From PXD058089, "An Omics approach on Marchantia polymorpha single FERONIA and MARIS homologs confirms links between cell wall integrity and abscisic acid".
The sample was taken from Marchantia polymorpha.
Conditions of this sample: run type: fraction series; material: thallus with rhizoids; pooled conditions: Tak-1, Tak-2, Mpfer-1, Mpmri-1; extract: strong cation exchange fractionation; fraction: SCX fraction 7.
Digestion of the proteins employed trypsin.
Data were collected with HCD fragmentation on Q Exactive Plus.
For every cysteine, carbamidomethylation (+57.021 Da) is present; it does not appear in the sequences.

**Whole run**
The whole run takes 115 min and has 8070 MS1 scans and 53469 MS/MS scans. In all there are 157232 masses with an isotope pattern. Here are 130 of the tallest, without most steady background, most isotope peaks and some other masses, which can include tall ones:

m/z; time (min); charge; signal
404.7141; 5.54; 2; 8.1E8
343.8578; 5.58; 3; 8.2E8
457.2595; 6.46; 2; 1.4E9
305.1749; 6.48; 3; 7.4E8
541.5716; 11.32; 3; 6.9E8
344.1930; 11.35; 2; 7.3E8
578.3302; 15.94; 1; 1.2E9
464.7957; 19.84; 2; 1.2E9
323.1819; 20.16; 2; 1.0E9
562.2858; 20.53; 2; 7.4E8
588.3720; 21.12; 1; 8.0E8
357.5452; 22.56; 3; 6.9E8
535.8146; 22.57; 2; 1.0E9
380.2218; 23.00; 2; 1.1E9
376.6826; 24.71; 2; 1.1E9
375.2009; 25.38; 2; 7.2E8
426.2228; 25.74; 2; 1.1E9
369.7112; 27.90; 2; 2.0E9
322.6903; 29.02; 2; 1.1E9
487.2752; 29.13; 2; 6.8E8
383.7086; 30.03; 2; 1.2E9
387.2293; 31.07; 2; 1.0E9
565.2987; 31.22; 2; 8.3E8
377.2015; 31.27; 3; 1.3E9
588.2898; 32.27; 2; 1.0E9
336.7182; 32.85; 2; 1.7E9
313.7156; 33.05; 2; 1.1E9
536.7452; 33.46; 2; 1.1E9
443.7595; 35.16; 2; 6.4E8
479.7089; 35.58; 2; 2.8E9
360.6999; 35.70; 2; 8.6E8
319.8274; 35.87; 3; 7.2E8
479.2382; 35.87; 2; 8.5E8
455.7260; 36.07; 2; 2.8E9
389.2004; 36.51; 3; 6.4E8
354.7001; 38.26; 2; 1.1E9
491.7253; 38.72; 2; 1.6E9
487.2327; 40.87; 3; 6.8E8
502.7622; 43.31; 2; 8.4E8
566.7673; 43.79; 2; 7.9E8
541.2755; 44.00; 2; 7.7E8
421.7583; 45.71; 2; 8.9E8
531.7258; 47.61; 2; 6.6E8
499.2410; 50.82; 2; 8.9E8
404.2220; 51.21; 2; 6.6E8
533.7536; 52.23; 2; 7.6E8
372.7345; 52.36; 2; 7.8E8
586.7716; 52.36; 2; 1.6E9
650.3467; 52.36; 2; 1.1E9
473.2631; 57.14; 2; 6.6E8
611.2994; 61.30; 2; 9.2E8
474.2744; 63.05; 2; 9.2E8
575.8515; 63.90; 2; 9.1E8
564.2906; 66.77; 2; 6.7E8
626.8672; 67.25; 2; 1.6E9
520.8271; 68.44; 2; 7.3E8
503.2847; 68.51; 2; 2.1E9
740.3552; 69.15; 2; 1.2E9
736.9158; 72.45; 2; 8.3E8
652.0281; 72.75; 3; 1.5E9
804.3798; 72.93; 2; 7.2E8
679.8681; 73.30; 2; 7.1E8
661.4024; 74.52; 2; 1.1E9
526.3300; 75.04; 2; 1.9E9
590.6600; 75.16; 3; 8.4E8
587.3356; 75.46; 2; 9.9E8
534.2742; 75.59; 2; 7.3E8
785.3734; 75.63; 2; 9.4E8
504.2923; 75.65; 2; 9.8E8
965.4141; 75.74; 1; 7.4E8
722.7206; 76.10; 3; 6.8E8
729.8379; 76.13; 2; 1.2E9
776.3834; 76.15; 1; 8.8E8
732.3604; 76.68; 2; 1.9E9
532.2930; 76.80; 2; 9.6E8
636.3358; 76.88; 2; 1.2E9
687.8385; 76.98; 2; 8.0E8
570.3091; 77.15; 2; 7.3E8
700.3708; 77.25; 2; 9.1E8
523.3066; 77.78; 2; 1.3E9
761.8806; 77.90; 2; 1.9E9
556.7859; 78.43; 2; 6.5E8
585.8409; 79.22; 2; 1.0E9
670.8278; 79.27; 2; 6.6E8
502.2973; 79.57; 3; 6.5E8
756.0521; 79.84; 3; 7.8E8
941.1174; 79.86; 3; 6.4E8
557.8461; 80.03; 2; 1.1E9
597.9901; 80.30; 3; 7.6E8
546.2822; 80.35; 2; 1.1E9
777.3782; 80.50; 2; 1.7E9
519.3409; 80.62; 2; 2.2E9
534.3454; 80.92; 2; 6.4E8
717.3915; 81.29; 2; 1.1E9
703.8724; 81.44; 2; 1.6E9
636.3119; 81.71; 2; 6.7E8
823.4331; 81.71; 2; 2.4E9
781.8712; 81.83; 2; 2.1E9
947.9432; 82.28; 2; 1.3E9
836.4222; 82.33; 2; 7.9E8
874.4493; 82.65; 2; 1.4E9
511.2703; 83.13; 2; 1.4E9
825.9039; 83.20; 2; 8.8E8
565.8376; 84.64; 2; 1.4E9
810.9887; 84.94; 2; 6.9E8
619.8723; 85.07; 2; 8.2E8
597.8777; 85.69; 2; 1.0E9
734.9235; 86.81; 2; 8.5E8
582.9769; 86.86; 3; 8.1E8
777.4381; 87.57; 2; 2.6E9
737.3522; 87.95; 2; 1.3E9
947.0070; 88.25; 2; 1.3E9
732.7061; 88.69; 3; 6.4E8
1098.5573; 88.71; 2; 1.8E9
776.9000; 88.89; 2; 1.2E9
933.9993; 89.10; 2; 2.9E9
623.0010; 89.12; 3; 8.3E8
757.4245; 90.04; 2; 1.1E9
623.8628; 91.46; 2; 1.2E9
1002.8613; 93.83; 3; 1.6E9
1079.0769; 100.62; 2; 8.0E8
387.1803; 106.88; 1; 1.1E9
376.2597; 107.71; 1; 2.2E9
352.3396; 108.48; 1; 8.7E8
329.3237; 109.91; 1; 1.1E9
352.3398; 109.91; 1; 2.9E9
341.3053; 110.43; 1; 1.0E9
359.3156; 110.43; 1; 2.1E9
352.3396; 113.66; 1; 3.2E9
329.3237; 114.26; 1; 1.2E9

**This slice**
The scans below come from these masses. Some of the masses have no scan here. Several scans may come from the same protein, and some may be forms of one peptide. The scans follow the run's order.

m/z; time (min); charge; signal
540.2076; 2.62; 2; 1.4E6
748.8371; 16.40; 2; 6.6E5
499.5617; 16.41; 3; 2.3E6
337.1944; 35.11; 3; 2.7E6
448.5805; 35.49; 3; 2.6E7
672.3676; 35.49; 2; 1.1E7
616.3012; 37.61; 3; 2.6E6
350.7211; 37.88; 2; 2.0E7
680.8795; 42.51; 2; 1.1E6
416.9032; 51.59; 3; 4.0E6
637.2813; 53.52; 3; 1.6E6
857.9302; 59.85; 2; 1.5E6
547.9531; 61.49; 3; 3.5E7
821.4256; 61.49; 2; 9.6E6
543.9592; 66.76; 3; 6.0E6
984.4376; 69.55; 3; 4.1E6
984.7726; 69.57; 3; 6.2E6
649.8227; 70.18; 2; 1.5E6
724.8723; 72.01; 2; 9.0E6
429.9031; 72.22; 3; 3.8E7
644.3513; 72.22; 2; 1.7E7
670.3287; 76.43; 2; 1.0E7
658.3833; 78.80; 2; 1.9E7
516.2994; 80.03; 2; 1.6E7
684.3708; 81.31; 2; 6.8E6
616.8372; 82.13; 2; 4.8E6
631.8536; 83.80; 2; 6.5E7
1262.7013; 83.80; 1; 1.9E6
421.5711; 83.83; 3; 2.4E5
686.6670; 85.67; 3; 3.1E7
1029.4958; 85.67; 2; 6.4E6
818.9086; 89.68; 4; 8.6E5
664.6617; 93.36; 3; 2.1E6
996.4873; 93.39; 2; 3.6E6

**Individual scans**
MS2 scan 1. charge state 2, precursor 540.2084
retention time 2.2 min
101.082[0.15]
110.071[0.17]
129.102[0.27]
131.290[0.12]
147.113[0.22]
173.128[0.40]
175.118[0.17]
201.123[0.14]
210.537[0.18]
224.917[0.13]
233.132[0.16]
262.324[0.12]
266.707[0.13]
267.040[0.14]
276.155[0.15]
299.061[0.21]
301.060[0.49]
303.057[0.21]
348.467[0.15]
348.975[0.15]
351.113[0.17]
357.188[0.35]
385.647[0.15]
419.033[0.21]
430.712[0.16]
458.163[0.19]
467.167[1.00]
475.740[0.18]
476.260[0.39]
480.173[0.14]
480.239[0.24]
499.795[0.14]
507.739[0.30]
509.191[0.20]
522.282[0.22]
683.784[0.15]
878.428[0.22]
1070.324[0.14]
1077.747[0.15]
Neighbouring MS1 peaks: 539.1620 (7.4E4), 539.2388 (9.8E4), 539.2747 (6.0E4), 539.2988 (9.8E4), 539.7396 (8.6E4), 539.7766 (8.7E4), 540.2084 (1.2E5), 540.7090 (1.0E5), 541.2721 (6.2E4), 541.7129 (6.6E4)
Peak annotations: no assignments
Assignment: not identified

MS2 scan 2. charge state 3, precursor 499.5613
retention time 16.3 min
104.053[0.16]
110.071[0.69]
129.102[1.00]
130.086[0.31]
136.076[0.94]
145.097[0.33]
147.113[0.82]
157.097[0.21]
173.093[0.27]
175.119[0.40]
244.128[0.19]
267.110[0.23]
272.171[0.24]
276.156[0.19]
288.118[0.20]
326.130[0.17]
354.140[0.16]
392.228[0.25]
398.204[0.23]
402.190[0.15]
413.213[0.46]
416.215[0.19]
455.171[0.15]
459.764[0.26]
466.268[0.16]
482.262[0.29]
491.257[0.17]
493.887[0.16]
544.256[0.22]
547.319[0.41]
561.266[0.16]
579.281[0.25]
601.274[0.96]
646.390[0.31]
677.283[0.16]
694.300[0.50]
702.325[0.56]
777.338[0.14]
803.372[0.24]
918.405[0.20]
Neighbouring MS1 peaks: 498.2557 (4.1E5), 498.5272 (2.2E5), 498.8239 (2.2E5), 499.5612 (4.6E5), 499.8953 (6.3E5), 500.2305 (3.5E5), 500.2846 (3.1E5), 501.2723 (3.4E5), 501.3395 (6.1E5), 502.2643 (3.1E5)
Peak annotations: imm M (104.053) | imm H (110.071) | y1-H2O (129.102) | y1-NH3 (130.086) | imm Y (136.076) | int(AT-CO) (145.097) | y1 (147.113) | int(AT) (173.093) | b2 (244.128) | int(HE) (267.110) | y2 (276.156) | int(DAT) (288.118) | int(GMH) (326.130) | b4-H2O (398.204) | y7++ (402.190) | y3 (413.213) | b4 (416.215) | int(GMHE) (455.171) | p-NH3+++ (493.887) | y4 (544.256) | b5-H2O (561.266) | b5 (579.281) | y5 (601.274) | b6-NH3 (677.283) | b6 (694.300) | y6 (702.325) | b7-H2O (777.338) | y7 (803.372) | y8 (918.405)
Assignment: KDATYDTTGMHEK [99%]
Source protein: Uncharacterized protein (AXG93_4625s1090, A0A176VU92)

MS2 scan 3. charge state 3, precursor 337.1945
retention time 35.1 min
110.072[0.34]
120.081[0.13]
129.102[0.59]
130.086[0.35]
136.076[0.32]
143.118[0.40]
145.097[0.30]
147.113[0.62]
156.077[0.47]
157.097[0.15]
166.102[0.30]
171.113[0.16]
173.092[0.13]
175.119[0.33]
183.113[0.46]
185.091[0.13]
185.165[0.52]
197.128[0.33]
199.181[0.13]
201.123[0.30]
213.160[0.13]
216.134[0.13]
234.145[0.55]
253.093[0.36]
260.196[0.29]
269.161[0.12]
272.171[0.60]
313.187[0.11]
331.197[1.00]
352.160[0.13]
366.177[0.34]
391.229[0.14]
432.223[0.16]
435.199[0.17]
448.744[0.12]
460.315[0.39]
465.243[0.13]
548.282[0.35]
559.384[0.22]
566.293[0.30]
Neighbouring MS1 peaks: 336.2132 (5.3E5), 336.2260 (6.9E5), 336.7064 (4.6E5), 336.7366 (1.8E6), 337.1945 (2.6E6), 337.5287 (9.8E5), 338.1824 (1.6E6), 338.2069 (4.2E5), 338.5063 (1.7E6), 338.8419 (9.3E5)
Peak annotations: imm H (110.072) | y1-H2O (129.102) | y1-NH3 (130.086) | y1 (147.113) | y3-H2O++ (157.097) | y3++ (166.102) | int(PS) (185.091) | a2 (201.123) | y2-H2O (216.134) | y2 (234.145) | int(DH) (253.093) | y3-H2O (313.187) | y3 (331.197) | int(DHV) (352.160) | b3 (366.177) | y7++ (391.229) | y8++ (448.744) | b4 (465.243) | b5-H2O (548.282) | b5 (566.293)
Assignment: IDHVTIPSK [99%]
Source protein: isoleucine--tRNA ligase (Mp_6g20330, A0AAF6BU49)

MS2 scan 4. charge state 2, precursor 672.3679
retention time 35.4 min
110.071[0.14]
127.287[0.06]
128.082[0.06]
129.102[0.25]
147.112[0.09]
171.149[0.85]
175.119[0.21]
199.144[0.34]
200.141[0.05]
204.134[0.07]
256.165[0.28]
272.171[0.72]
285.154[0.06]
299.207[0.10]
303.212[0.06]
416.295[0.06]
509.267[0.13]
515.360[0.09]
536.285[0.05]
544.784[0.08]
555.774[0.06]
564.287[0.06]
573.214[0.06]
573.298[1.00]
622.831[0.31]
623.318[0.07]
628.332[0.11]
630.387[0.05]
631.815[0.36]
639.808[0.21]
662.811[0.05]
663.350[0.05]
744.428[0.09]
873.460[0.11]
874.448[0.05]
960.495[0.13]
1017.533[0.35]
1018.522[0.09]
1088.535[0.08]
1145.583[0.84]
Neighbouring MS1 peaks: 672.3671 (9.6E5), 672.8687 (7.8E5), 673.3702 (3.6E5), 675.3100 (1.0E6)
Peak annotations: a2 (171.149) | y1 (175.119) | b2 (199.144) | b3 (256.165) | int(VGAG) (285.154) | y2 (303.212) | y3 (416.295) | y9++ (509.267) | y4 (515.360) | y10-NH3++ (536.285) | y10++ (544.784) | y11-H2O++ (564.287) | y11++ (573.298) | y12++ (622.831) | y5 (630.387) | p-H2O++ (663.350) | y6 (744.428) | y7 (873.460) | y8 (960.495) | y9 (1017.533) | y11 (1145.583)
Assignment: VVGAGSENDVLKR [99%]
Source protein: isoleucine--tRNA ligase (Mp_6g20330, A0AAF6BU49)

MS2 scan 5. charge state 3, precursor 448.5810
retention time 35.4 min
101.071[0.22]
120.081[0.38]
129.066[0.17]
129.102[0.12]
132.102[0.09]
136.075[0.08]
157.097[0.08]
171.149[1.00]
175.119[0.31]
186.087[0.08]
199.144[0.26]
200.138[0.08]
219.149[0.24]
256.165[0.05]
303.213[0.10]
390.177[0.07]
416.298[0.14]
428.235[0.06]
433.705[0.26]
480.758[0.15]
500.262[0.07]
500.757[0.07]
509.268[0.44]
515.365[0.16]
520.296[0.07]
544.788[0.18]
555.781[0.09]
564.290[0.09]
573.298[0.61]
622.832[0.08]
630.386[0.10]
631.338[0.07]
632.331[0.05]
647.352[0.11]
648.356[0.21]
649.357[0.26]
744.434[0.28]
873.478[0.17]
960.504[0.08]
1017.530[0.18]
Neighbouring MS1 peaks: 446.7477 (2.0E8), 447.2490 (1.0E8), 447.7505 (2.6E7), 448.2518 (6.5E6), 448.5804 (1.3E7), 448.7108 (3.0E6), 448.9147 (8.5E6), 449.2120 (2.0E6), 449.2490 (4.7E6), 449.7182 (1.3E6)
The same neutral mass as scan 4, at another charge and at about the same time. The peaks in common include scan 4's y6, y7, y8, y9, y9++, y10++, y11++ and y12++.
Peak annotations: int(GA-CO) (101.071) | int(GA) (129.066) | int(VG-CO) (129.102) | int(VG) (157.097) | a2 (171.149) | y1 (175.119) | int(GAG) (186.087) | b2 (199.144) | y3-NH3++ (200.138) | b3 (256.165) | y2 (303.213) | y3 (416.298) | y7-H2O++ (428.235) | y8++ (480.758) | y9-H2O++ (500.262) | y9-NH3++ (500.757) | y9++ (509.268) | y4 (515.365) | y10++ (544.788) | y11-H2O++ (564.290) | y11++ (573.298) | y12++ (622.832) | y5 (630.386) | y6 (744.434) | y7 (873.478) | y8 (960.504) | y9 (1017.530)
Assignment: VVGAGSENDVLKR [99%]
Source protein: isoleucine--tRNA ligase (Mp_6g20330, A0AAF6BU49)

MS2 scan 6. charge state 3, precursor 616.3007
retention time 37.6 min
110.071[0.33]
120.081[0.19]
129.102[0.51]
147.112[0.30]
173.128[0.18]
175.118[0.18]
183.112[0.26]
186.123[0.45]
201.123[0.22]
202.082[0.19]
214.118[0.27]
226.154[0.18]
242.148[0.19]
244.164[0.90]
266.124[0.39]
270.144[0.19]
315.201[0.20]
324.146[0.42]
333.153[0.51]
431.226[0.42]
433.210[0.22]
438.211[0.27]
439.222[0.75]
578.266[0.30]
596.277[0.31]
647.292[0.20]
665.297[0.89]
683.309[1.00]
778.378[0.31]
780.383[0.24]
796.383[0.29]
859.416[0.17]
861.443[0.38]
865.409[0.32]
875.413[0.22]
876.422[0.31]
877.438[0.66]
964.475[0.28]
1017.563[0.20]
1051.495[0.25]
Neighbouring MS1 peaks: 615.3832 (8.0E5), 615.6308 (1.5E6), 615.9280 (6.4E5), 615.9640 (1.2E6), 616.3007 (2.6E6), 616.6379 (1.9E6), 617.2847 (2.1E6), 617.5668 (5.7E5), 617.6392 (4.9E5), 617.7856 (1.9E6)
Peak annotations: imm F (120.081) | y1-H2O (129.102) | y1 (147.112) | y5-H2O++ (333.153) | y7-H2O++ (433.210) | y5-H2O (665.297) | y5 (683.309) | y6-H2O (778.378) | y6 (796.383) | y7-H2O (865.409) | b8 (964.475) | b9 (1051.495)
Assignment: AGQWM[Oxidation]KVFSLFEEMK [60%]
Source protein: Pentacotripeptide-repeat region of PRORP domain-containing protein (AXG93_948s1490, A0A176VJP6), if the peptide is right

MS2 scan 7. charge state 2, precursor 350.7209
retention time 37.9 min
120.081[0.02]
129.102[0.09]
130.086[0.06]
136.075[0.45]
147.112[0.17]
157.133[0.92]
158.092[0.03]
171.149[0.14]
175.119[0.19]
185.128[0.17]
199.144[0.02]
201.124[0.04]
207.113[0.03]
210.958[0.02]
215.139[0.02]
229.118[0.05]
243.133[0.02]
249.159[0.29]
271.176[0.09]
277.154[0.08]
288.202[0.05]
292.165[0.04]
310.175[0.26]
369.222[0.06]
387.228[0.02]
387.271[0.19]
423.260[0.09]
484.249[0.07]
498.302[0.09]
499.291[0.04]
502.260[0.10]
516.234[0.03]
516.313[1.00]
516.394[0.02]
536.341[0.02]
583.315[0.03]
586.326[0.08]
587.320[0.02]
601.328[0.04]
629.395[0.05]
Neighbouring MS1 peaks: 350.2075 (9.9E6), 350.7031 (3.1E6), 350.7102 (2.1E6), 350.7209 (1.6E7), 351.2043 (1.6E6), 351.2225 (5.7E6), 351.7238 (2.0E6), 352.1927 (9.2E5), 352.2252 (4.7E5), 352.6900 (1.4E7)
Peak annotations: no assignments
Assignment: unassigned

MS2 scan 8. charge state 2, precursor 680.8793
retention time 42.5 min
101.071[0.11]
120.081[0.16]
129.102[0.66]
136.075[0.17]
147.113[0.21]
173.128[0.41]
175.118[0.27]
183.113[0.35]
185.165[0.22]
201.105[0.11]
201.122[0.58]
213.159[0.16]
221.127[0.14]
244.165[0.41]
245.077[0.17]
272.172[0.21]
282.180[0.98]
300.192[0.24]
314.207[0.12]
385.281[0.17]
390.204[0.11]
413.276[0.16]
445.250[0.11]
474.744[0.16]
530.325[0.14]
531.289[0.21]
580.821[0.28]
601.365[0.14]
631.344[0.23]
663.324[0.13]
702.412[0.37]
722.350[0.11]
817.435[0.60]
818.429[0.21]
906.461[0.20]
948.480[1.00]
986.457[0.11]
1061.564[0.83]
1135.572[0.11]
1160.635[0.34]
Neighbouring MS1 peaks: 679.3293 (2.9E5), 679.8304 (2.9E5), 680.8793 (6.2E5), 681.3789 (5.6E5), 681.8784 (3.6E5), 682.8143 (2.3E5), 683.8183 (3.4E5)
Peak annotations: y1-H2O (129.102) | y1 (147.113) | a2 (173.128) | b2-H2O (183.113) | int(VL-CO) (185.165) | b2 (201.122) | int(VL) (213.159) | y2 (244.165) | b3-H2O (282.180) | b3 (300.192) | int(TVL) (314.207) | a4 (385.281) | b4 (413.276) | int(TVLM) (445.250) | y9++ (474.744) | y5 (530.325) | y10++ (531.289) | y11++ (580.821) | y6 (601.365) | y12++ (631.344) | y7 (702.412) | y8 (817.435) | y9 (948.480) | y10 (1061.564) | y11 (1160.635)
Assignment: VTVLMDTATGKPK [99%]
Source protein: RRM domain-containing protein (AXG93_2022s1090, A0A176VXL6)

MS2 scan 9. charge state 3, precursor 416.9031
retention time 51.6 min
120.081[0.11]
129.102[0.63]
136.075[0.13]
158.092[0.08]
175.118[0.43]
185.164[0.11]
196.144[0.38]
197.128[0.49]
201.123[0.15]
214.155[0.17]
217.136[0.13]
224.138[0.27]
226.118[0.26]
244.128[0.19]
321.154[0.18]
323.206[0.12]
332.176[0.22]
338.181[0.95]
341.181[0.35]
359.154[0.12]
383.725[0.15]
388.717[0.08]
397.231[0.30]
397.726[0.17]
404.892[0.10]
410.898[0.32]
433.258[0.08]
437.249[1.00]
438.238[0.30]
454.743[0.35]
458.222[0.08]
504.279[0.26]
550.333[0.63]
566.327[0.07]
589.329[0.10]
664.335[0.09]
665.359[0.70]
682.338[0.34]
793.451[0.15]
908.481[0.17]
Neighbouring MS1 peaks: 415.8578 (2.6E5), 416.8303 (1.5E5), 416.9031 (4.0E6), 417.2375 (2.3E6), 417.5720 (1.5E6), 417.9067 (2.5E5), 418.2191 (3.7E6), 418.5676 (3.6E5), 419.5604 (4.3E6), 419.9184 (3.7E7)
Peak annotations: imm Y (136.075) | y1-NH3 (158.092) | y1 (175.118) | a2 (214.155) | b2-H2O (224.138) | int(DK) (244.128) | y2-NH3 (321.154) | b3-H2O (323.206) | y2 (338.181) | b6-H2O++ (341.181) | int(DKD) (359.154) | y6-NH3++ (388.717) | y6++ (397.231) | b7-H2O++ (397.726) | p-H2O+++ (410.898) | y3 (437.249) | y7++ (454.743) | int(VDKD) (458.222) | y8++ (504.279) | y4 (550.333) | b5-H2O (566.327) | y5 (665.359) | b6-NH3 (682.338) | y6 (793.451) | y7 (908.481)
Assignment: QLVDKDLVYR [99%]
Source protein: isoleucine--tRNA ligase (Mp_6g20330, A0AAF6BU49)

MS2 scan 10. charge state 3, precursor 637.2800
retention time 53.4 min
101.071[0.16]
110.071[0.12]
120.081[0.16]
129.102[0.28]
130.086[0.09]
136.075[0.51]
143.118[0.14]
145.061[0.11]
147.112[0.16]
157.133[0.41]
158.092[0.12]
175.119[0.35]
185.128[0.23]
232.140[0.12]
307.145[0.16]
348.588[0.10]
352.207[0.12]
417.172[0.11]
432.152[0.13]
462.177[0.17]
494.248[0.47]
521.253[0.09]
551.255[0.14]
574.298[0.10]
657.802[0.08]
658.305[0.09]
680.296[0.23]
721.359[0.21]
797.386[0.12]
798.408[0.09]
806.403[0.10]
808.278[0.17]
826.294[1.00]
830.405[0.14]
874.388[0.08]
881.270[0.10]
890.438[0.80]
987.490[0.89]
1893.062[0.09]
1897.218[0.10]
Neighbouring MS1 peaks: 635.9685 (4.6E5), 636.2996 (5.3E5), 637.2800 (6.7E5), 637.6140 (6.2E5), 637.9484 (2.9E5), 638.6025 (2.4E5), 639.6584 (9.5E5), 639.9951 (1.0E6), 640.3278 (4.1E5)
Peak annotations: imm H (110.071) | imm F (120.081) | b2 (145.061) | y1-NH3 (158.092) | y1 (175.119) | b10++ (462.177) | y8++ (494.248) | y4 (551.255) | y5 (680.296) | b9-H2O (808.278) | b9 (826.294) | y16-H2O++ (874.388) | y7 (890.438) | y8 (987.490)
Assignment: SGHAEGDDGPPPIEFNDR [90%]
Source protein: Uncharacterized protein (AXG93_4625s1090, A0A176VU92)

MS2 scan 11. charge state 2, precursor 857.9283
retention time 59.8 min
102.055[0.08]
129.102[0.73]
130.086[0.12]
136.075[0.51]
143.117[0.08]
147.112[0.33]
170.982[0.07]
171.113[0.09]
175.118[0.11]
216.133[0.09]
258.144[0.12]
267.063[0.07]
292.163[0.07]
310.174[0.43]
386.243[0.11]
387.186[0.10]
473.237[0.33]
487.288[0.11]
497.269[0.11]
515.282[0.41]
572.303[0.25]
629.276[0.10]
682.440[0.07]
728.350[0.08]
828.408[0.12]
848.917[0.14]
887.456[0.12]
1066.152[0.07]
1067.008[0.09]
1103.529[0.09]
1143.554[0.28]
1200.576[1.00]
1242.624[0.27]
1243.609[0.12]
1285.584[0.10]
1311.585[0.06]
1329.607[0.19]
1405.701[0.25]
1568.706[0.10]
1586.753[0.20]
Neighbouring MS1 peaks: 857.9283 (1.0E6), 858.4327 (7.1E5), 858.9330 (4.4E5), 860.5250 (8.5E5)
Peak annotations: imm E (102.055) | y1-H2O (129.102) | y1-NH3 (130.086) | imm Y (136.075) | int(GL-CO) (143.117) | y1 (147.112) | int(GL) (171.113) | b2 (216.133) | int(SGL) (258.144) | y2-H2O (292.163) | y2 (310.174) | b4 (386.243) | int(SGLE) (387.186) | y3 (473.237) | a5 (487.288) | b5-H2O (497.269) | b5 (515.282) | y4 (572.303) | int(PTDSVE) (629.276) | b8 (828.408) | p-H2O++ (848.917) | y7 (887.456) | y9 (1103.529) | b11 (1143.554) | y10 (1200.576) | b12 (1242.624) | y11-H2O (1311.585) | y11 (1329.607) | b13 (1405.701) | y14 (1586.753)
Assignment: KSGLEPTDSVEVYYK [99%]
Source protein: isoleucine--tRNA ligase (Mp_6g20330, A0AAF6BU49)

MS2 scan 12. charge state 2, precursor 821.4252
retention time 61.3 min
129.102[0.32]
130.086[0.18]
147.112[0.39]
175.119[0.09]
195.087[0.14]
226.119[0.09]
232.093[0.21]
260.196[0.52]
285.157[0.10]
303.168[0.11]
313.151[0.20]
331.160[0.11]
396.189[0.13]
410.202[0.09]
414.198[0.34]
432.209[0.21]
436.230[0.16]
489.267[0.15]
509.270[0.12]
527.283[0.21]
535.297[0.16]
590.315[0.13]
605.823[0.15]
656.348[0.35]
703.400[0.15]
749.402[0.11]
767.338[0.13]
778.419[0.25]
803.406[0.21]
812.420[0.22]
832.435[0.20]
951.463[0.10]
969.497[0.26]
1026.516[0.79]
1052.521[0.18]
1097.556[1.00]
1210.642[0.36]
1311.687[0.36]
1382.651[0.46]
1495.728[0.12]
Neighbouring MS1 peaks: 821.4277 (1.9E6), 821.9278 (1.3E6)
Peak annotations: y1-H2O (129.102) | y1-NH3 (130.086) | y1 (147.112) | int(GH) (195.087) | b3 (232.093) | y2 (260.196) | a4 (303.168) | b4-H2O (313.151) | b4 (331.160) | b5-H2O (414.198) | b5 (432.209) | y5 (489.267) | b6-H2O (527.283) | y6 (590.315) | y12++ (605.823) | y13++ (656.348) | y7 (703.400) | y15++ (749.402) | p-H2O++ (812.420) | y8 (832.435) | y9 (969.497) | y10 (1026.516) | b11 (1052.521) | y11 (1097.556) | y12 (1210.642) | y13 (1311.687) | b15 (1382.651) | b16 (1495.728)
Assignment: SGSVTIAGHELTGGDIK [99%]
Source protein: isoleucine--tRNA ligase (Mp_6g20330, A0AAF6BU49)

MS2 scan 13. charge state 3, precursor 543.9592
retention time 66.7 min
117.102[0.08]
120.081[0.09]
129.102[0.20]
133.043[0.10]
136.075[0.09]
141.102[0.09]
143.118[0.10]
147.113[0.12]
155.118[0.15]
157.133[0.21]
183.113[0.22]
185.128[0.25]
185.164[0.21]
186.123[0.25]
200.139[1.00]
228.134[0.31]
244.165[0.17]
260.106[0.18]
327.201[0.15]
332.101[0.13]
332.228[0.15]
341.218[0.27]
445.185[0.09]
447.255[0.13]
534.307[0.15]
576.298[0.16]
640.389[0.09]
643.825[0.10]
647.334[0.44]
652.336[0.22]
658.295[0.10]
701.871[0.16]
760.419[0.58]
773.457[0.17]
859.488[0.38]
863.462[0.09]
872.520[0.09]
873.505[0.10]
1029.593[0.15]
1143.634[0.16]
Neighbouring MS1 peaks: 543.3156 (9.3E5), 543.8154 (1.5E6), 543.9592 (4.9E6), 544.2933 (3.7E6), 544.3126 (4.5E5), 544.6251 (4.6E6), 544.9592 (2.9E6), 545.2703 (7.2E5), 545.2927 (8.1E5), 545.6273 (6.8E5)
Peak annotations: y1-H2O (129.102) | imm C(cam) (133.043) | y1 (147.113) | int(LA-CO) (157.133) | int(LA) (185.128) | int(GK) (186.123) | a2 (200.139) | b2 (228.134) | int(VC) (260.106) | b3 (327.201) | int(CNG) (332.101) | y3 (332.228) | int(CNGL) (445.185) | y4 (447.255) | y5 (576.298) | y12-NH3++ (643.825) | y6 (647.334) | y12++ (652.336) | b6 (658.295) | y13++ (701.871) | y7 (760.419) | y8 (859.488) | y10 (1029.593) | y11 (1143.634)
Assignment: NLVCNGLVLAEDGKK [99%]
Source protein: isoleucine--tRNA ligase (Mp_6g20330, A0AAF6BU49)

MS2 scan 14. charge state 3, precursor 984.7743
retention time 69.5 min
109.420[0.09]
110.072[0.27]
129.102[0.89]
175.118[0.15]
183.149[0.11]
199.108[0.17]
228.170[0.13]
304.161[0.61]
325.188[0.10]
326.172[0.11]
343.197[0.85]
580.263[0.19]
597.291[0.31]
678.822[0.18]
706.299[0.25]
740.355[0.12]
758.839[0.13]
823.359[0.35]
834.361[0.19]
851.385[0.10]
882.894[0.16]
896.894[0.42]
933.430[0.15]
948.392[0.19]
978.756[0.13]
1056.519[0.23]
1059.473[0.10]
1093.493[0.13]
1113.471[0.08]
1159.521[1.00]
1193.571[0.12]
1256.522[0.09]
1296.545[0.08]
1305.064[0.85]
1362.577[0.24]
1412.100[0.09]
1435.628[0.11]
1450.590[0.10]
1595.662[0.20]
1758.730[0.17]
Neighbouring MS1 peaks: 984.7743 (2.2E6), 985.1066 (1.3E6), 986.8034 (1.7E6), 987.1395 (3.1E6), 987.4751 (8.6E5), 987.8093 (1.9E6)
Peak annotations: imm H (110.072) | y1 (175.118) | b2 (228.170) | y2 (304.161) | b3-H2O (325.188) | b3-NH3 (326.172) | b3 (343.197) | y10++ (580.263) | b11++ (597.291) | b12++ (678.822) | y6 (706.299) | b13++ (758.839) | b14++ (823.359) | y7 (834.361) | b15++ (896.894) | y8 (933.430) | y15++ (948.392) | p-NH3+++ (978.756) | b10 (1056.519) | b18++ (1059.473) | y10 (1159.521) | b11 (1193.571) | y21++ (1256.522) | y22-NH3++ (1296.545) | y22++ (1305.064) | y23++ (1362.577) | y24++ (1412.100) | y12 (1435.628) | y13 (1595.662) | y14 (1758.730)
Assignment: KVDPSAEESIHYCEFPEVQGETDER as its M+1 isotope [99%]
Source protein: isoleucine--tRNA ligase (Mp_6g20330, A0AAF6BU49)

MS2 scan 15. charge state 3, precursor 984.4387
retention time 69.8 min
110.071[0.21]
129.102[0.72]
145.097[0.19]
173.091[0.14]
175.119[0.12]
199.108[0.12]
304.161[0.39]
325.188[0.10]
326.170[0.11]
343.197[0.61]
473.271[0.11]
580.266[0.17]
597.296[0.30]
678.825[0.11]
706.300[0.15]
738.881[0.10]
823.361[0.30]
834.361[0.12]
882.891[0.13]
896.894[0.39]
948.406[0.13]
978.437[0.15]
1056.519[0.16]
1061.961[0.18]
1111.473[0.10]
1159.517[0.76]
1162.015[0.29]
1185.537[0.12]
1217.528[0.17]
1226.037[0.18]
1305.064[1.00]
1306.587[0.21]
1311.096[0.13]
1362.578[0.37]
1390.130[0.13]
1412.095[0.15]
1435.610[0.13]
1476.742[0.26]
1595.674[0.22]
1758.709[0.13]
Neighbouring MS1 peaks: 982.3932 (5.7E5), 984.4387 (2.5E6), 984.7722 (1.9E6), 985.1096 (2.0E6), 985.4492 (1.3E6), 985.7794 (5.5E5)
Peak annotations: imm H (110.071) | y1 (175.119) | y2 (304.161) | b3-H2O (325.188) | b3-NH3 (326.170) | b3 (343.197) | y10++ (580.266) | b11++ (597.296) | b12++ (678.825) | y6 (706.300) | b14++ (823.361) | y7 (834.361) | b15++ (896.894) | y15++ (948.406) | p-H2O+++ (978.437) | b10 (1056.519) | y10 (1159.517) | y22++ (1305.064) | y11 (1306.587) | y23++ (1362.578) | y24++ (1412.095) | y12 (1435.610) | y13 (1595.674) | y14 (1758.709)
Assignment: KVDPSAEESIHYCEFPEVQGETDER [99%]
Source protein: isoleucine--tRNA ligase (Mp_6g20330, A0AAF6BU49)

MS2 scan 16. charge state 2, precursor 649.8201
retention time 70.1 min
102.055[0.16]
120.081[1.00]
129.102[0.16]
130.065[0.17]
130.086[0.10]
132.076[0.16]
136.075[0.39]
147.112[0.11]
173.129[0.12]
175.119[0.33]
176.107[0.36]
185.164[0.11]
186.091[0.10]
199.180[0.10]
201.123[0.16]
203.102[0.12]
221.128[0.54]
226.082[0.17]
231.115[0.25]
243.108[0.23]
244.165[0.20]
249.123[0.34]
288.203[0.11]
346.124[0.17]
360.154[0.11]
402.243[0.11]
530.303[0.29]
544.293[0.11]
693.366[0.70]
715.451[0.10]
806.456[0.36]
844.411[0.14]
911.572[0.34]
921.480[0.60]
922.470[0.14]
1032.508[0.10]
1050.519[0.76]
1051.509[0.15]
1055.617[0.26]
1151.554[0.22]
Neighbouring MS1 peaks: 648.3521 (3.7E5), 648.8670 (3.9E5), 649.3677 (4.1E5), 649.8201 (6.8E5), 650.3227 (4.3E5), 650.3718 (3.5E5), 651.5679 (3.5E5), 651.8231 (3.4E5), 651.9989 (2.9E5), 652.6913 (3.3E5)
Peak annotations: imm E (102.055) | imm F (120.081) | imm Y (136.075) | y1 (175.119) | a2 (221.128) | b2-H2O (231.115) | int(QN) (243.108) | b2 (249.123) | y2 (288.203) | int(TED) (346.124) | b3-H2O (360.154) | y3 (402.243) | y4 (530.303) | y5 (693.366) | y6 (806.456) | y7 (921.480) | y8-H2O (1032.508) | y8 (1050.519)
Assignment: FTEDLYQNLR [99%]
Source protein: isoleucine--tRNA ligase (Mp_6g20330, A0AAF6BU49)

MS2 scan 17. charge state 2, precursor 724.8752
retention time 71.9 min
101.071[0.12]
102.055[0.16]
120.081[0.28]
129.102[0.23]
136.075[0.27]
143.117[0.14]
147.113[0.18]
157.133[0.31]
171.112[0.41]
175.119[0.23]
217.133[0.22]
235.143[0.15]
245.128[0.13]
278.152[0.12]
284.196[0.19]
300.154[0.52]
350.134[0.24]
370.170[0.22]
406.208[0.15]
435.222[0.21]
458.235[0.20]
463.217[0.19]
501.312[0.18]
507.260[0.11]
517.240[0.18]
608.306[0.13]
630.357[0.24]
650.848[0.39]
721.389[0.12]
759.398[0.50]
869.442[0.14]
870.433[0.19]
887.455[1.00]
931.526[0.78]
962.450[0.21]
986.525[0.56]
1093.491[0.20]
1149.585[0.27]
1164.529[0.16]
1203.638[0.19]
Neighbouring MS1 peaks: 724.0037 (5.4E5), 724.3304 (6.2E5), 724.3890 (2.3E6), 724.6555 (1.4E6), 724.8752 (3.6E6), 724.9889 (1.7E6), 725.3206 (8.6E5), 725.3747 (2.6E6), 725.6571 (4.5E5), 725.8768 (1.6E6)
Peak annotations: imm Q (101.071) | imm E (102.055) | imm Y (136.075) | a2 (143.117) | b2 (171.112) | y1 (175.119) | b3 (300.154) | int(GEY) (350.134) | y7-H2O++ (435.222) | b4 (463.217) | y4 (501.312) | y5 (630.357) | y6 (759.398) | y7-H2O (869.442) | y7-NH3 (870.433) | y7 (887.455) | y8 (986.525) | y9 (1149.585)
Assignment: LGEYVQEELNVR [99%]
Source protein: isoleucine--tRNA ligase (Mp_6g20330, A0AAF6BU49)

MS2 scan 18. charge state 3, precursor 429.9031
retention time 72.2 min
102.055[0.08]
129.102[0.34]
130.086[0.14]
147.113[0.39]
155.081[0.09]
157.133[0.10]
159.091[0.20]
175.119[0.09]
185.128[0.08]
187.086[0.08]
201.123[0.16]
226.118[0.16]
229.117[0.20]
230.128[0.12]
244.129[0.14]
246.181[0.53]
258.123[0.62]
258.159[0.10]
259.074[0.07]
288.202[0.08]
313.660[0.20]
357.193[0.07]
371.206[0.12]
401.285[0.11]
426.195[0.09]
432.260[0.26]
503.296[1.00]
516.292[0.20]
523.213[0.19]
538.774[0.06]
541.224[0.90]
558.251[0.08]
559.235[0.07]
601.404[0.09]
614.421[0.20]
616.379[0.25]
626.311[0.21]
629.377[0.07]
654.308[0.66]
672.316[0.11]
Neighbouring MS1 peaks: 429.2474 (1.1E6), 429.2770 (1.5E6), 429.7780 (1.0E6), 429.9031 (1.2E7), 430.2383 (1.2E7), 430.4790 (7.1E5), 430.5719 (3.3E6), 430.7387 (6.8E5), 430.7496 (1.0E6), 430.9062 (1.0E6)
Peak annotations: a1 (102.055) | y1-H2O (129.102) | y1-NH3 (130.086) | y1 (147.113) | int(IA-CO) (157.133) | imm W (159.091) | int(IA) (185.128) | int(DI-CO) (201.123) | int(DI) (229.117) | int(AW-CO) (230.128) | int(DK) (244.129) | y2 (246.181) | int(AW) (258.123) | int(AWV) (357.193) | int(IAW) (371.206) | b4-H2O (426.195) | y3 (432.260) | y4 (503.296) | b5-H2O (541.224) | b5 (559.235) | y5 (616.379) | b6-H2O (654.308) | b6 (672.316)
Assignment: EADKDIIAWVK [99%]
Source protein: isoleucine--tRNA ligase (Mp_6g20330, A0AAF6BU49)

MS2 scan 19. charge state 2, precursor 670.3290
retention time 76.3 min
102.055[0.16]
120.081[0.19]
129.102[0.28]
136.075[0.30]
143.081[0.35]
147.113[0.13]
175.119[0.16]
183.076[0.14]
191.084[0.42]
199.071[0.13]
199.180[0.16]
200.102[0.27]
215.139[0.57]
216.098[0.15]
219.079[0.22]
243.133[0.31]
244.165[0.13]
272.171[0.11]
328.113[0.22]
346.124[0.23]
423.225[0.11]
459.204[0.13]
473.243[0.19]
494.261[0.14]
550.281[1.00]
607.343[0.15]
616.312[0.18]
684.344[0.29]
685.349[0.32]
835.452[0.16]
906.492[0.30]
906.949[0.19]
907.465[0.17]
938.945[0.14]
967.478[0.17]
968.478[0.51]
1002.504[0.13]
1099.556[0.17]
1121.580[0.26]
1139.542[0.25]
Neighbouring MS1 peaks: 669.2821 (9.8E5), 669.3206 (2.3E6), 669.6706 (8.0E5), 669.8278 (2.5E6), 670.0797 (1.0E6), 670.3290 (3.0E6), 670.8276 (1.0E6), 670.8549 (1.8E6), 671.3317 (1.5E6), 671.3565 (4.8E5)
Peak annotations: imm E (102.055) | imm F (120.081) | y1-H2O (129.102) | y1 (147.113) | a2 (191.084) | b2 (219.079) | y3 (423.225) | y4 (494.261) | y5 (607.343) | y7 (835.452) | y8 (906.492) | y10 (1121.580)
Assignment: SMSQADILAFEK [99%]
Source protein: isoleucine--tRNA ligase (Mp_6g20330, A0AAF6BU49)

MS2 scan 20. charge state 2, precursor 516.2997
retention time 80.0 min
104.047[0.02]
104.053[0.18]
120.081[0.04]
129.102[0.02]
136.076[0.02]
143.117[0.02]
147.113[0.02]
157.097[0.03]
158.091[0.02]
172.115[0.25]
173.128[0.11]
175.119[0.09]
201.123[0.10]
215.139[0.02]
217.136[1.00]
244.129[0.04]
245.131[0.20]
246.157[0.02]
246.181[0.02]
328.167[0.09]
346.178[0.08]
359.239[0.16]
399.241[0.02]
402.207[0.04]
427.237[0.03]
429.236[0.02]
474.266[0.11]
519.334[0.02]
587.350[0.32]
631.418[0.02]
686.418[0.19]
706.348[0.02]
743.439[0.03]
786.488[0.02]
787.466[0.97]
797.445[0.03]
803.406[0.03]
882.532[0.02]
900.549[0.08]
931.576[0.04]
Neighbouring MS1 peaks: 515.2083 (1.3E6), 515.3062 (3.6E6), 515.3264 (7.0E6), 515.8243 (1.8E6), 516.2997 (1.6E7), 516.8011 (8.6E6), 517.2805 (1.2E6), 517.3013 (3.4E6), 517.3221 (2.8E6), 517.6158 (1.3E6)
Peak annotations: imm M (104.053) | y1-NH3 (158.091) | int(TV-CO) (173.128) | y1 (175.119) | int(TV) (201.123) | int(IT) (215.139) | a2 (217.136) | b2 (245.131) | y2 (246.157) | b3-H2O (328.167) | b3 (346.178) | y3 (359.239) | b4-H2O (427.237) | int(TVID) (429.236) | y4 (474.266) | y5 (587.350) | y6 (686.418) | y7 (787.466) | y8-H2O (882.532) | y8 (900.549)
Assignment: MITVIDLAR [99%]
Source protein: isoleucine--tRNA ligase (Mp_6g20330, A0AAF6BU49)

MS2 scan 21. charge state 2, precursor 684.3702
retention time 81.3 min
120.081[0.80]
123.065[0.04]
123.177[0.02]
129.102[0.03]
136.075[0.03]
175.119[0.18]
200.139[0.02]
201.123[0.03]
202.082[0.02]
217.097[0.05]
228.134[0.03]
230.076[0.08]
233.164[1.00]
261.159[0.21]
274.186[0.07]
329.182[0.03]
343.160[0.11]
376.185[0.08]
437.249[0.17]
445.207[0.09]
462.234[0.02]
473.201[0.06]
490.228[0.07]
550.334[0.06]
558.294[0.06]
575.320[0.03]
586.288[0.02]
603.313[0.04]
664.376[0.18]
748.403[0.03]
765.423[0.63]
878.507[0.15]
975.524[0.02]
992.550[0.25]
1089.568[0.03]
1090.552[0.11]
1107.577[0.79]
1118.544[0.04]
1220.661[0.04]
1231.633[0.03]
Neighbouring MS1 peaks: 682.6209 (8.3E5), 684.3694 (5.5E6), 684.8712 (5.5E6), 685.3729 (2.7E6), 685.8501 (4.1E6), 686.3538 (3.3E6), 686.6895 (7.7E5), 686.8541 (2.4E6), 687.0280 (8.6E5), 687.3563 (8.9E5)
Peak annotations: imm F (120.081) | imm Y (136.075) | y1 (175.119) | int(NL-CO) (200.139) | int(DN-CO) (202.082) | int(NL) (228.134) | int(DN) (230.076) | a2 (233.164) | b2 (261.159) | y2 (274.186) | int(NLT) (329.182) | int(IDN) (343.160) | b3 (376.185) | y3 (437.249) | a4 (462.234) | b4-NH3 (473.201) | b4 (490.228) | y4 (550.334) | a5 (575.320) | b5-NH3 (586.288) | b5 (603.313) | y5 (664.376) | y6-NH3 (748.403) | y6 (765.423) | y7 (878.507) | y8-NH3 (975.524) | y8 (992.550) | y9-H2O (1089.568) | y9-NH3 (1090.552) | y9 (1107.577) | y10 (1220.661)
Assignment: FIDNLTNIYVR [99%]
Source protein: isoleucine--tRNA ligase (Mp_6g20330, A0AAF6BU49)

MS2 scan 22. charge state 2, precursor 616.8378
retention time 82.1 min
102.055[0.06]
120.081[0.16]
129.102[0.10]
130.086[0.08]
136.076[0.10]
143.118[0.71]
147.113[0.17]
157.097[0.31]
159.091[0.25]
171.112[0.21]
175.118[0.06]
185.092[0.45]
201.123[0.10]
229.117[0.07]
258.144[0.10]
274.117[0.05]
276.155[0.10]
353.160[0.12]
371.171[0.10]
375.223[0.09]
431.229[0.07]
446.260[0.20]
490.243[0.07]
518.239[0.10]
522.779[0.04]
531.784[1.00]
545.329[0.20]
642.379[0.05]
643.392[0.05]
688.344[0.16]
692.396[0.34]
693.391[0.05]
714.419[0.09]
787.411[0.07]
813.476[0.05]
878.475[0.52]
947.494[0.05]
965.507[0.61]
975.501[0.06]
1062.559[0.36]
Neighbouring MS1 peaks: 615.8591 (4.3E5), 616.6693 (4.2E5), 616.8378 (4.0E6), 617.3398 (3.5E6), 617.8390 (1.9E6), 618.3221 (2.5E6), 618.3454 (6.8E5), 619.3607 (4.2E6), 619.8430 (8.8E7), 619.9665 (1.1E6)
Peak annotations: imm E (102.055) | imm F (120.081) | y1-H2O (129.102) | y1-NH3 (130.086) | a2 (143.118) | y1 (147.113) | int(PS-CO) (157.097) | imm W (159.091) | b2 (171.112) | int(PS) (185.092) | int(VE-CO) (201.123) | int(VE) (229.117) | y2-H2O (258.144) | int(SW) (274.117) | y2 (276.155) | int(PSW-H2O) (353.160) | int(PSW) (371.171) | y3 (375.223) | y7-NH3++ (431.229) | y4 (446.260) | int(PSWF) (518.239) | y9-H2O++ (522.779) | y9++ (531.784) | y5 (545.329) | b6 (688.344) | y6 (692.396) | b7 (787.411) | y7 (878.475) | y8-H2O (947.494) | y8 (965.507) | y9 (1062.559)
Assignment: AVPSWFVAVEK [99%]
Source protein: isoleucine--tRNA ligase (Mp_6g20330, A0AAF6BU49)

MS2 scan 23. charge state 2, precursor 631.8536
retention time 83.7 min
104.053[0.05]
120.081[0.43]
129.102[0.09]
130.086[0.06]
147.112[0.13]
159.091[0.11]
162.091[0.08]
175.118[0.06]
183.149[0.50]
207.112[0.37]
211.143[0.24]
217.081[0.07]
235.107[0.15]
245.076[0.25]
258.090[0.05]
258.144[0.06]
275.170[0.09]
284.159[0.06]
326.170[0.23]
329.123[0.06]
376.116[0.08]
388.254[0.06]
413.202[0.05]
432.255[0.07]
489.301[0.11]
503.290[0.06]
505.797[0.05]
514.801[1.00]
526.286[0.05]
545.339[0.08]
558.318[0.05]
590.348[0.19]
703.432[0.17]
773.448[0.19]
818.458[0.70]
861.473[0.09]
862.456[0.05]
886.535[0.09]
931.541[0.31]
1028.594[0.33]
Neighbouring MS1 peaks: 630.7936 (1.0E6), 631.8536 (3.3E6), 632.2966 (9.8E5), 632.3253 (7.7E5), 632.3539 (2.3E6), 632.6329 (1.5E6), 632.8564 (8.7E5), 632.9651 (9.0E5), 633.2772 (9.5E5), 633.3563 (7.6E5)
Peak annotations: imm F (120.081) | y1-H2O (129.102) | y1-NH3 (130.086) | y1 (147.112) | int(PL-CO) (183.149) | a2 (207.112) | int(PL) (211.143) | b2 (235.107) | y2-NH3 (258.144) | y2 (275.170) | int(PLD) (326.170) | y3 (388.254) | int(SPLD) (413.202) | y4 (489.301) | y9-H2O++ (505.797) | y9++ (514.801) | y10++ (558.318) | y5 (590.348) | y6 (703.432) | y7 (818.458) | y8 (931.541) | y9 (1028.594)
Assignment: FSPLDLTTLQK [99%]
Source protein: isoleucine--tRNA ligase (Mp_6g20330, A0AAF6BU49)

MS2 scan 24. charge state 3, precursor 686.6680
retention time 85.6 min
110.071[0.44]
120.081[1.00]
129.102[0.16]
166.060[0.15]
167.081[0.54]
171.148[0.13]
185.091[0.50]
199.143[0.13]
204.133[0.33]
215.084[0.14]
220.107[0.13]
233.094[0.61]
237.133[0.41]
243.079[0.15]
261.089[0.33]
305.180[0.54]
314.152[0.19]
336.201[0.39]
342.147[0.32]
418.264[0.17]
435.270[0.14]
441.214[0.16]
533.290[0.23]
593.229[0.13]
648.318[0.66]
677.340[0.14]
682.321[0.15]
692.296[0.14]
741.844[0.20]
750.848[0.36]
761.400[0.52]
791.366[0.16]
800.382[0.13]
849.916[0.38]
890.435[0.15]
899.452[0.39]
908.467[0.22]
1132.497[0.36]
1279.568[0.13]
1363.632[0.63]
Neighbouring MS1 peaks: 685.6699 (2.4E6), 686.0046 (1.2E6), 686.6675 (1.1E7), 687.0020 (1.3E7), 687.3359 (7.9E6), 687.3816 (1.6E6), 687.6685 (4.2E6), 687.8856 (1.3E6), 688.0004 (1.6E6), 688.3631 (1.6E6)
Peak annotations: imm H (110.071) | imm F (120.081) | y1-H2O (129.102) | int(VV-CO) (171.148) | int(VV) (199.143) | y2 (204.133) | a2 (233.094) | int(VH) (237.133) | b2-H2O (243.079) | b2 (261.089) | y3 (305.180) | int(VVH) (336.201) | b3-H2O (342.147) | y4 (418.264) | int(VVVH) (435.270) | b4-H2O (441.214) | y5 (533.290) | y6 (648.318) | b6-H2O (677.340) | y12++ (682.321) | y13-H2O++ (741.844) | y13++ (750.848) | y7 (761.400) | y14++ (800.382) | y15++ (849.916) | y16++ (899.452) | y8 (908.467) | b10-H2O (1132.497) | b11-H2O (1279.568) | y12 (1363.632)
Assignment: EMVVVHPDQDFLDDITGK [99%]
Source protein: isoleucine--tRNA ligase (Mp_6g20330, A0AAF6BU49)

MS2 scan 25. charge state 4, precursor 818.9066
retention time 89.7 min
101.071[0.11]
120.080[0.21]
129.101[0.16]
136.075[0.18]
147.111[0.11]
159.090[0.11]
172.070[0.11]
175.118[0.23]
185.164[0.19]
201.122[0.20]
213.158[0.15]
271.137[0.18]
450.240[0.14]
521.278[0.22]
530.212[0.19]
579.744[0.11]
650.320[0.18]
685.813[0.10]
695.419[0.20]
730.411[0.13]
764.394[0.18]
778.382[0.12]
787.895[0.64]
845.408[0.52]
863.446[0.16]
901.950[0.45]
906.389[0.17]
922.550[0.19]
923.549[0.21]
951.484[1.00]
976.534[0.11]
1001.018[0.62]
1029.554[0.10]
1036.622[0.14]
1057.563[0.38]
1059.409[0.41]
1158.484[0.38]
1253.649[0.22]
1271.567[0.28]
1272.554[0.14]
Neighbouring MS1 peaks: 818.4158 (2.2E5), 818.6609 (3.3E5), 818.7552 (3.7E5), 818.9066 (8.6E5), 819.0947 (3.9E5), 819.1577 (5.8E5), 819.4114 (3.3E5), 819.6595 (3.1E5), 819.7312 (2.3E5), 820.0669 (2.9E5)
Peak annotations: imm Q (101.071) | imm F (120.080) | y1 (175.118) | int(VL-CO) (185.164) | int(SL) (201.122) | int(VL) (213.158) | y4 (450.240) | y5 (521.278) | b11++ (530.212) | b12++ (579.744) | y6 (650.320) | y7 (778.382) | y14++ (787.895) | y15++ (845.408) | y16++ (901.950) | y17++ (951.484) | y18++ (1001.018) | y19++ (1057.563) | b11 (1059.409) | b12 (1158.484) | b13 (1271.567)
Assignment: KEDVDAGGDGDVLVVLDLRPDDSLQEAGFAR as its M+1 isotope [90%]
Source protein: isoleucine--tRNA ligase (Mp_6g20330, A0AAF6BU49)

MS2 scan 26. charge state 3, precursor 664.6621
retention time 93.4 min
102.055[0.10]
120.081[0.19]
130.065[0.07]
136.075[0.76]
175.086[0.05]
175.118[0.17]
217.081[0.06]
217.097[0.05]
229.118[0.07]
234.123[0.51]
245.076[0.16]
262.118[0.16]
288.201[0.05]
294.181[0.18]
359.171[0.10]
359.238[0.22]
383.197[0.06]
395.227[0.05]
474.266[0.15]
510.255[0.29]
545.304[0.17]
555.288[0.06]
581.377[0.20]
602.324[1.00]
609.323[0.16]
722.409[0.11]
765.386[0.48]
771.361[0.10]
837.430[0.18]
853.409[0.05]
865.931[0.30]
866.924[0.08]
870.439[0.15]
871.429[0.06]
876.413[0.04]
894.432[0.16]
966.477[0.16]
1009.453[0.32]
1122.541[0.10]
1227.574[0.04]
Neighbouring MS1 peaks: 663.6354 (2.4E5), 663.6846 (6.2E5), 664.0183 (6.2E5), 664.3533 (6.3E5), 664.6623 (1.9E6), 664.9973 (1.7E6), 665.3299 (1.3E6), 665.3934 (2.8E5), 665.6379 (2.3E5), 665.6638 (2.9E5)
Peak annotations: imm E (102.055) | imm F (120.081) | imm Y (136.075) | y1 (175.118) | int(TD) (217.081) | int(LD) (229.118) | a2 (234.123) | int(DE) (245.076) | b2 (262.118) | y2 (288.201) | int(PPV) (294.181) | b3 (359.171) | y3 (359.238) | y7++ (383.197) | int(PPVT) (395.227) | y4 (474.266) | int(PPVTD) (510.255) | y5 (545.304) | b5 (555.288) | y6 (602.324) | int(PPVTDV) (609.323) | y7 (765.386) | b7 (771.361) | b8-NH3 (853.409) | y16++ (865.931) | b8 (870.439) | y8-H2O (876.413) | y8 (894.432) | y9 (1009.453) | y10 (1122.541) | b11 (1227.574)
Assignment: NFPPVTDVLDEYGADALR [99%]
Source protein: isoleucine--tRNA ligase (Mp_6g20330, A0AAF6BU49)

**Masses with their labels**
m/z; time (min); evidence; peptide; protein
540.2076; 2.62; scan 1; unknown; -
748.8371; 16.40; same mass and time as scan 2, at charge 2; KDATYDTTGMHEK; Uncharacterized protein (A0A176VU92)
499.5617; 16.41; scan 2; KDATYDTTGMHEK; Uncharacterized protein (A0A176VU92)
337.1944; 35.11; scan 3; IDHVTIPSK; isoleucine--tRNA ligase (A0AAF6BU49)
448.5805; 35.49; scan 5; VVGAGSENDVLKR; isoleucine--tRNA ligase (A0AAF6BU49)
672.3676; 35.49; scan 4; VVGAGSENDVLKR; isoleucine--tRNA ligase (A0AAF6BU49)
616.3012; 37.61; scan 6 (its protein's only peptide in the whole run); AGQWM[Oxidation]KVFSLFEEMK (uncertain); Pentacotripeptide-repeat region of PRORP domain-containing protein (A0A176VJP6), if the peptide is right (rests on one peptide)
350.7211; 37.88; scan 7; unknown; -
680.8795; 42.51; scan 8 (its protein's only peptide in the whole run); VTVLMDTATGKPK; RRM domain-containing protein (A0A176VXL6) (rests on one peptide)
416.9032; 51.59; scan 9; QLVDKDLVYR; isoleucine--tRNA ligase (A0AAF6BU49)
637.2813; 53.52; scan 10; SGHAEGDDGPPPIEFNDR; Uncharacterized protein (A0A176VU92)
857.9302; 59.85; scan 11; KSGLEPTDSVEVYYK; isoleucine--tRNA ligase (A0AAF6BU49)
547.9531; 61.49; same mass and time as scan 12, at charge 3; SGSVTIAGHELTGGDIK; isoleucine--tRNA ligase (A0AAF6BU49)
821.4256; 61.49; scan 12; SGSVTIAGHELTGGDIK; isoleucine--tRNA ligase (A0AAF6BU49)
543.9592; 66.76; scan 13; NLVCNGLVLAEDGKK; isoleucine--tRNA ligase (A0AAF6BU49)
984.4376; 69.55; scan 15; KVDPSAEESIHYCEFPEVQGETDER; isoleucine--tRNA ligase (A0AAF6BU49)
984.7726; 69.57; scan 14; KVDPSAEESIHYCEFPEVQGETDER as its M+1 isotope; isoleucine--tRNA ligase (A0AAF6BU49)
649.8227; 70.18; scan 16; FTEDLYQNLR; isoleucine--tRNA ligase (A0AAF6BU49)
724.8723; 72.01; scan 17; LGEYVQEELNVR; isoleucine--tRNA ligase (A0AAF6BU49)
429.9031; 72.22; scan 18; EADKDIIAWVK; isoleucine--tRNA ligase (A0AAF6BU49)
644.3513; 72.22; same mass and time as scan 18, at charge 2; EADKDIIAWVK; isoleucine--tRNA ligase (A0AAF6BU49)
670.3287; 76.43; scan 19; SMSQADILAFEK; isoleucine--tRNA ligase (A0AAF6BU49)
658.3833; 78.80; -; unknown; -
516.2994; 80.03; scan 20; MITVIDLAR; isoleucine--tRNA ligase (A0AAF6BU49)
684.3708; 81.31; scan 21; FIDNLTNIYVR; isoleucine--tRNA ligase (A0AAF6BU49)
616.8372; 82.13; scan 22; AVPSWFVAVEK; isoleucine--tRNA ligase (A0AAF6BU49)
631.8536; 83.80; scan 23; FSPLDLTTLQK; isoleucine--tRNA ligase (A0AAF6BU49)
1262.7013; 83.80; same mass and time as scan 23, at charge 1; FSPLDLTTLQK; isoleucine--tRNA ligase (A0AAF6BU49)
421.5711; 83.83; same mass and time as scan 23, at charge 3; FSPLDLTTLQK; isoleucine--tRNA ligase (A0AAF6BU49)
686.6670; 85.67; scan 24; EMVVVHPDQDFLDDITGK; isoleucine--tRNA ligase (A0AAF6BU49)
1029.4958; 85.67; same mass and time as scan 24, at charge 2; EMVVVHPDQDFLDDITGK; isoleucine--tRNA ligase (A0AAF6BU49)
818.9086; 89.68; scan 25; KEDVDAGGDGDVLVVLDLRPDDSLQEAGFAR as its M+1 isotope; isoleucine--tRNA ligase (A0AAF6BU49)
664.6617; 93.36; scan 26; NFPPVTDVLDEYGADALR; isoleucine--tRNA ligase (A0AAF6BU49)
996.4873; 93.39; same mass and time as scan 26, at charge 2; NFPPVTDVLDEYGADALR; isoleucine--tRNA ligase (A0AAF6BU49)

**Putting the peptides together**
- Scans 2 and 10: 2 peptides of Uncharacterized protein (AXG93_4625s1090, A0A176VU92). These scans cover residues 35-47 and 187-204 of its 292 residues.
- Scans 3, 4, 5, 9, 11, 12, 13, 14, 15, 16, 17, 18, 19, 20, 21, 22, 23, 24, 25 and 26: 18 peptides of isoleucine--tRNA ligase (Mp_6g20330, A0AAF6BU49). These scans cover residues 166-175, 414-424, 453-463, 545-553, 630-644, 651-668, 722-732, 771-781, 821-855, 863-871, 887-916, 956-984, 997-1027 and 1039-1066 of its 1188 residues.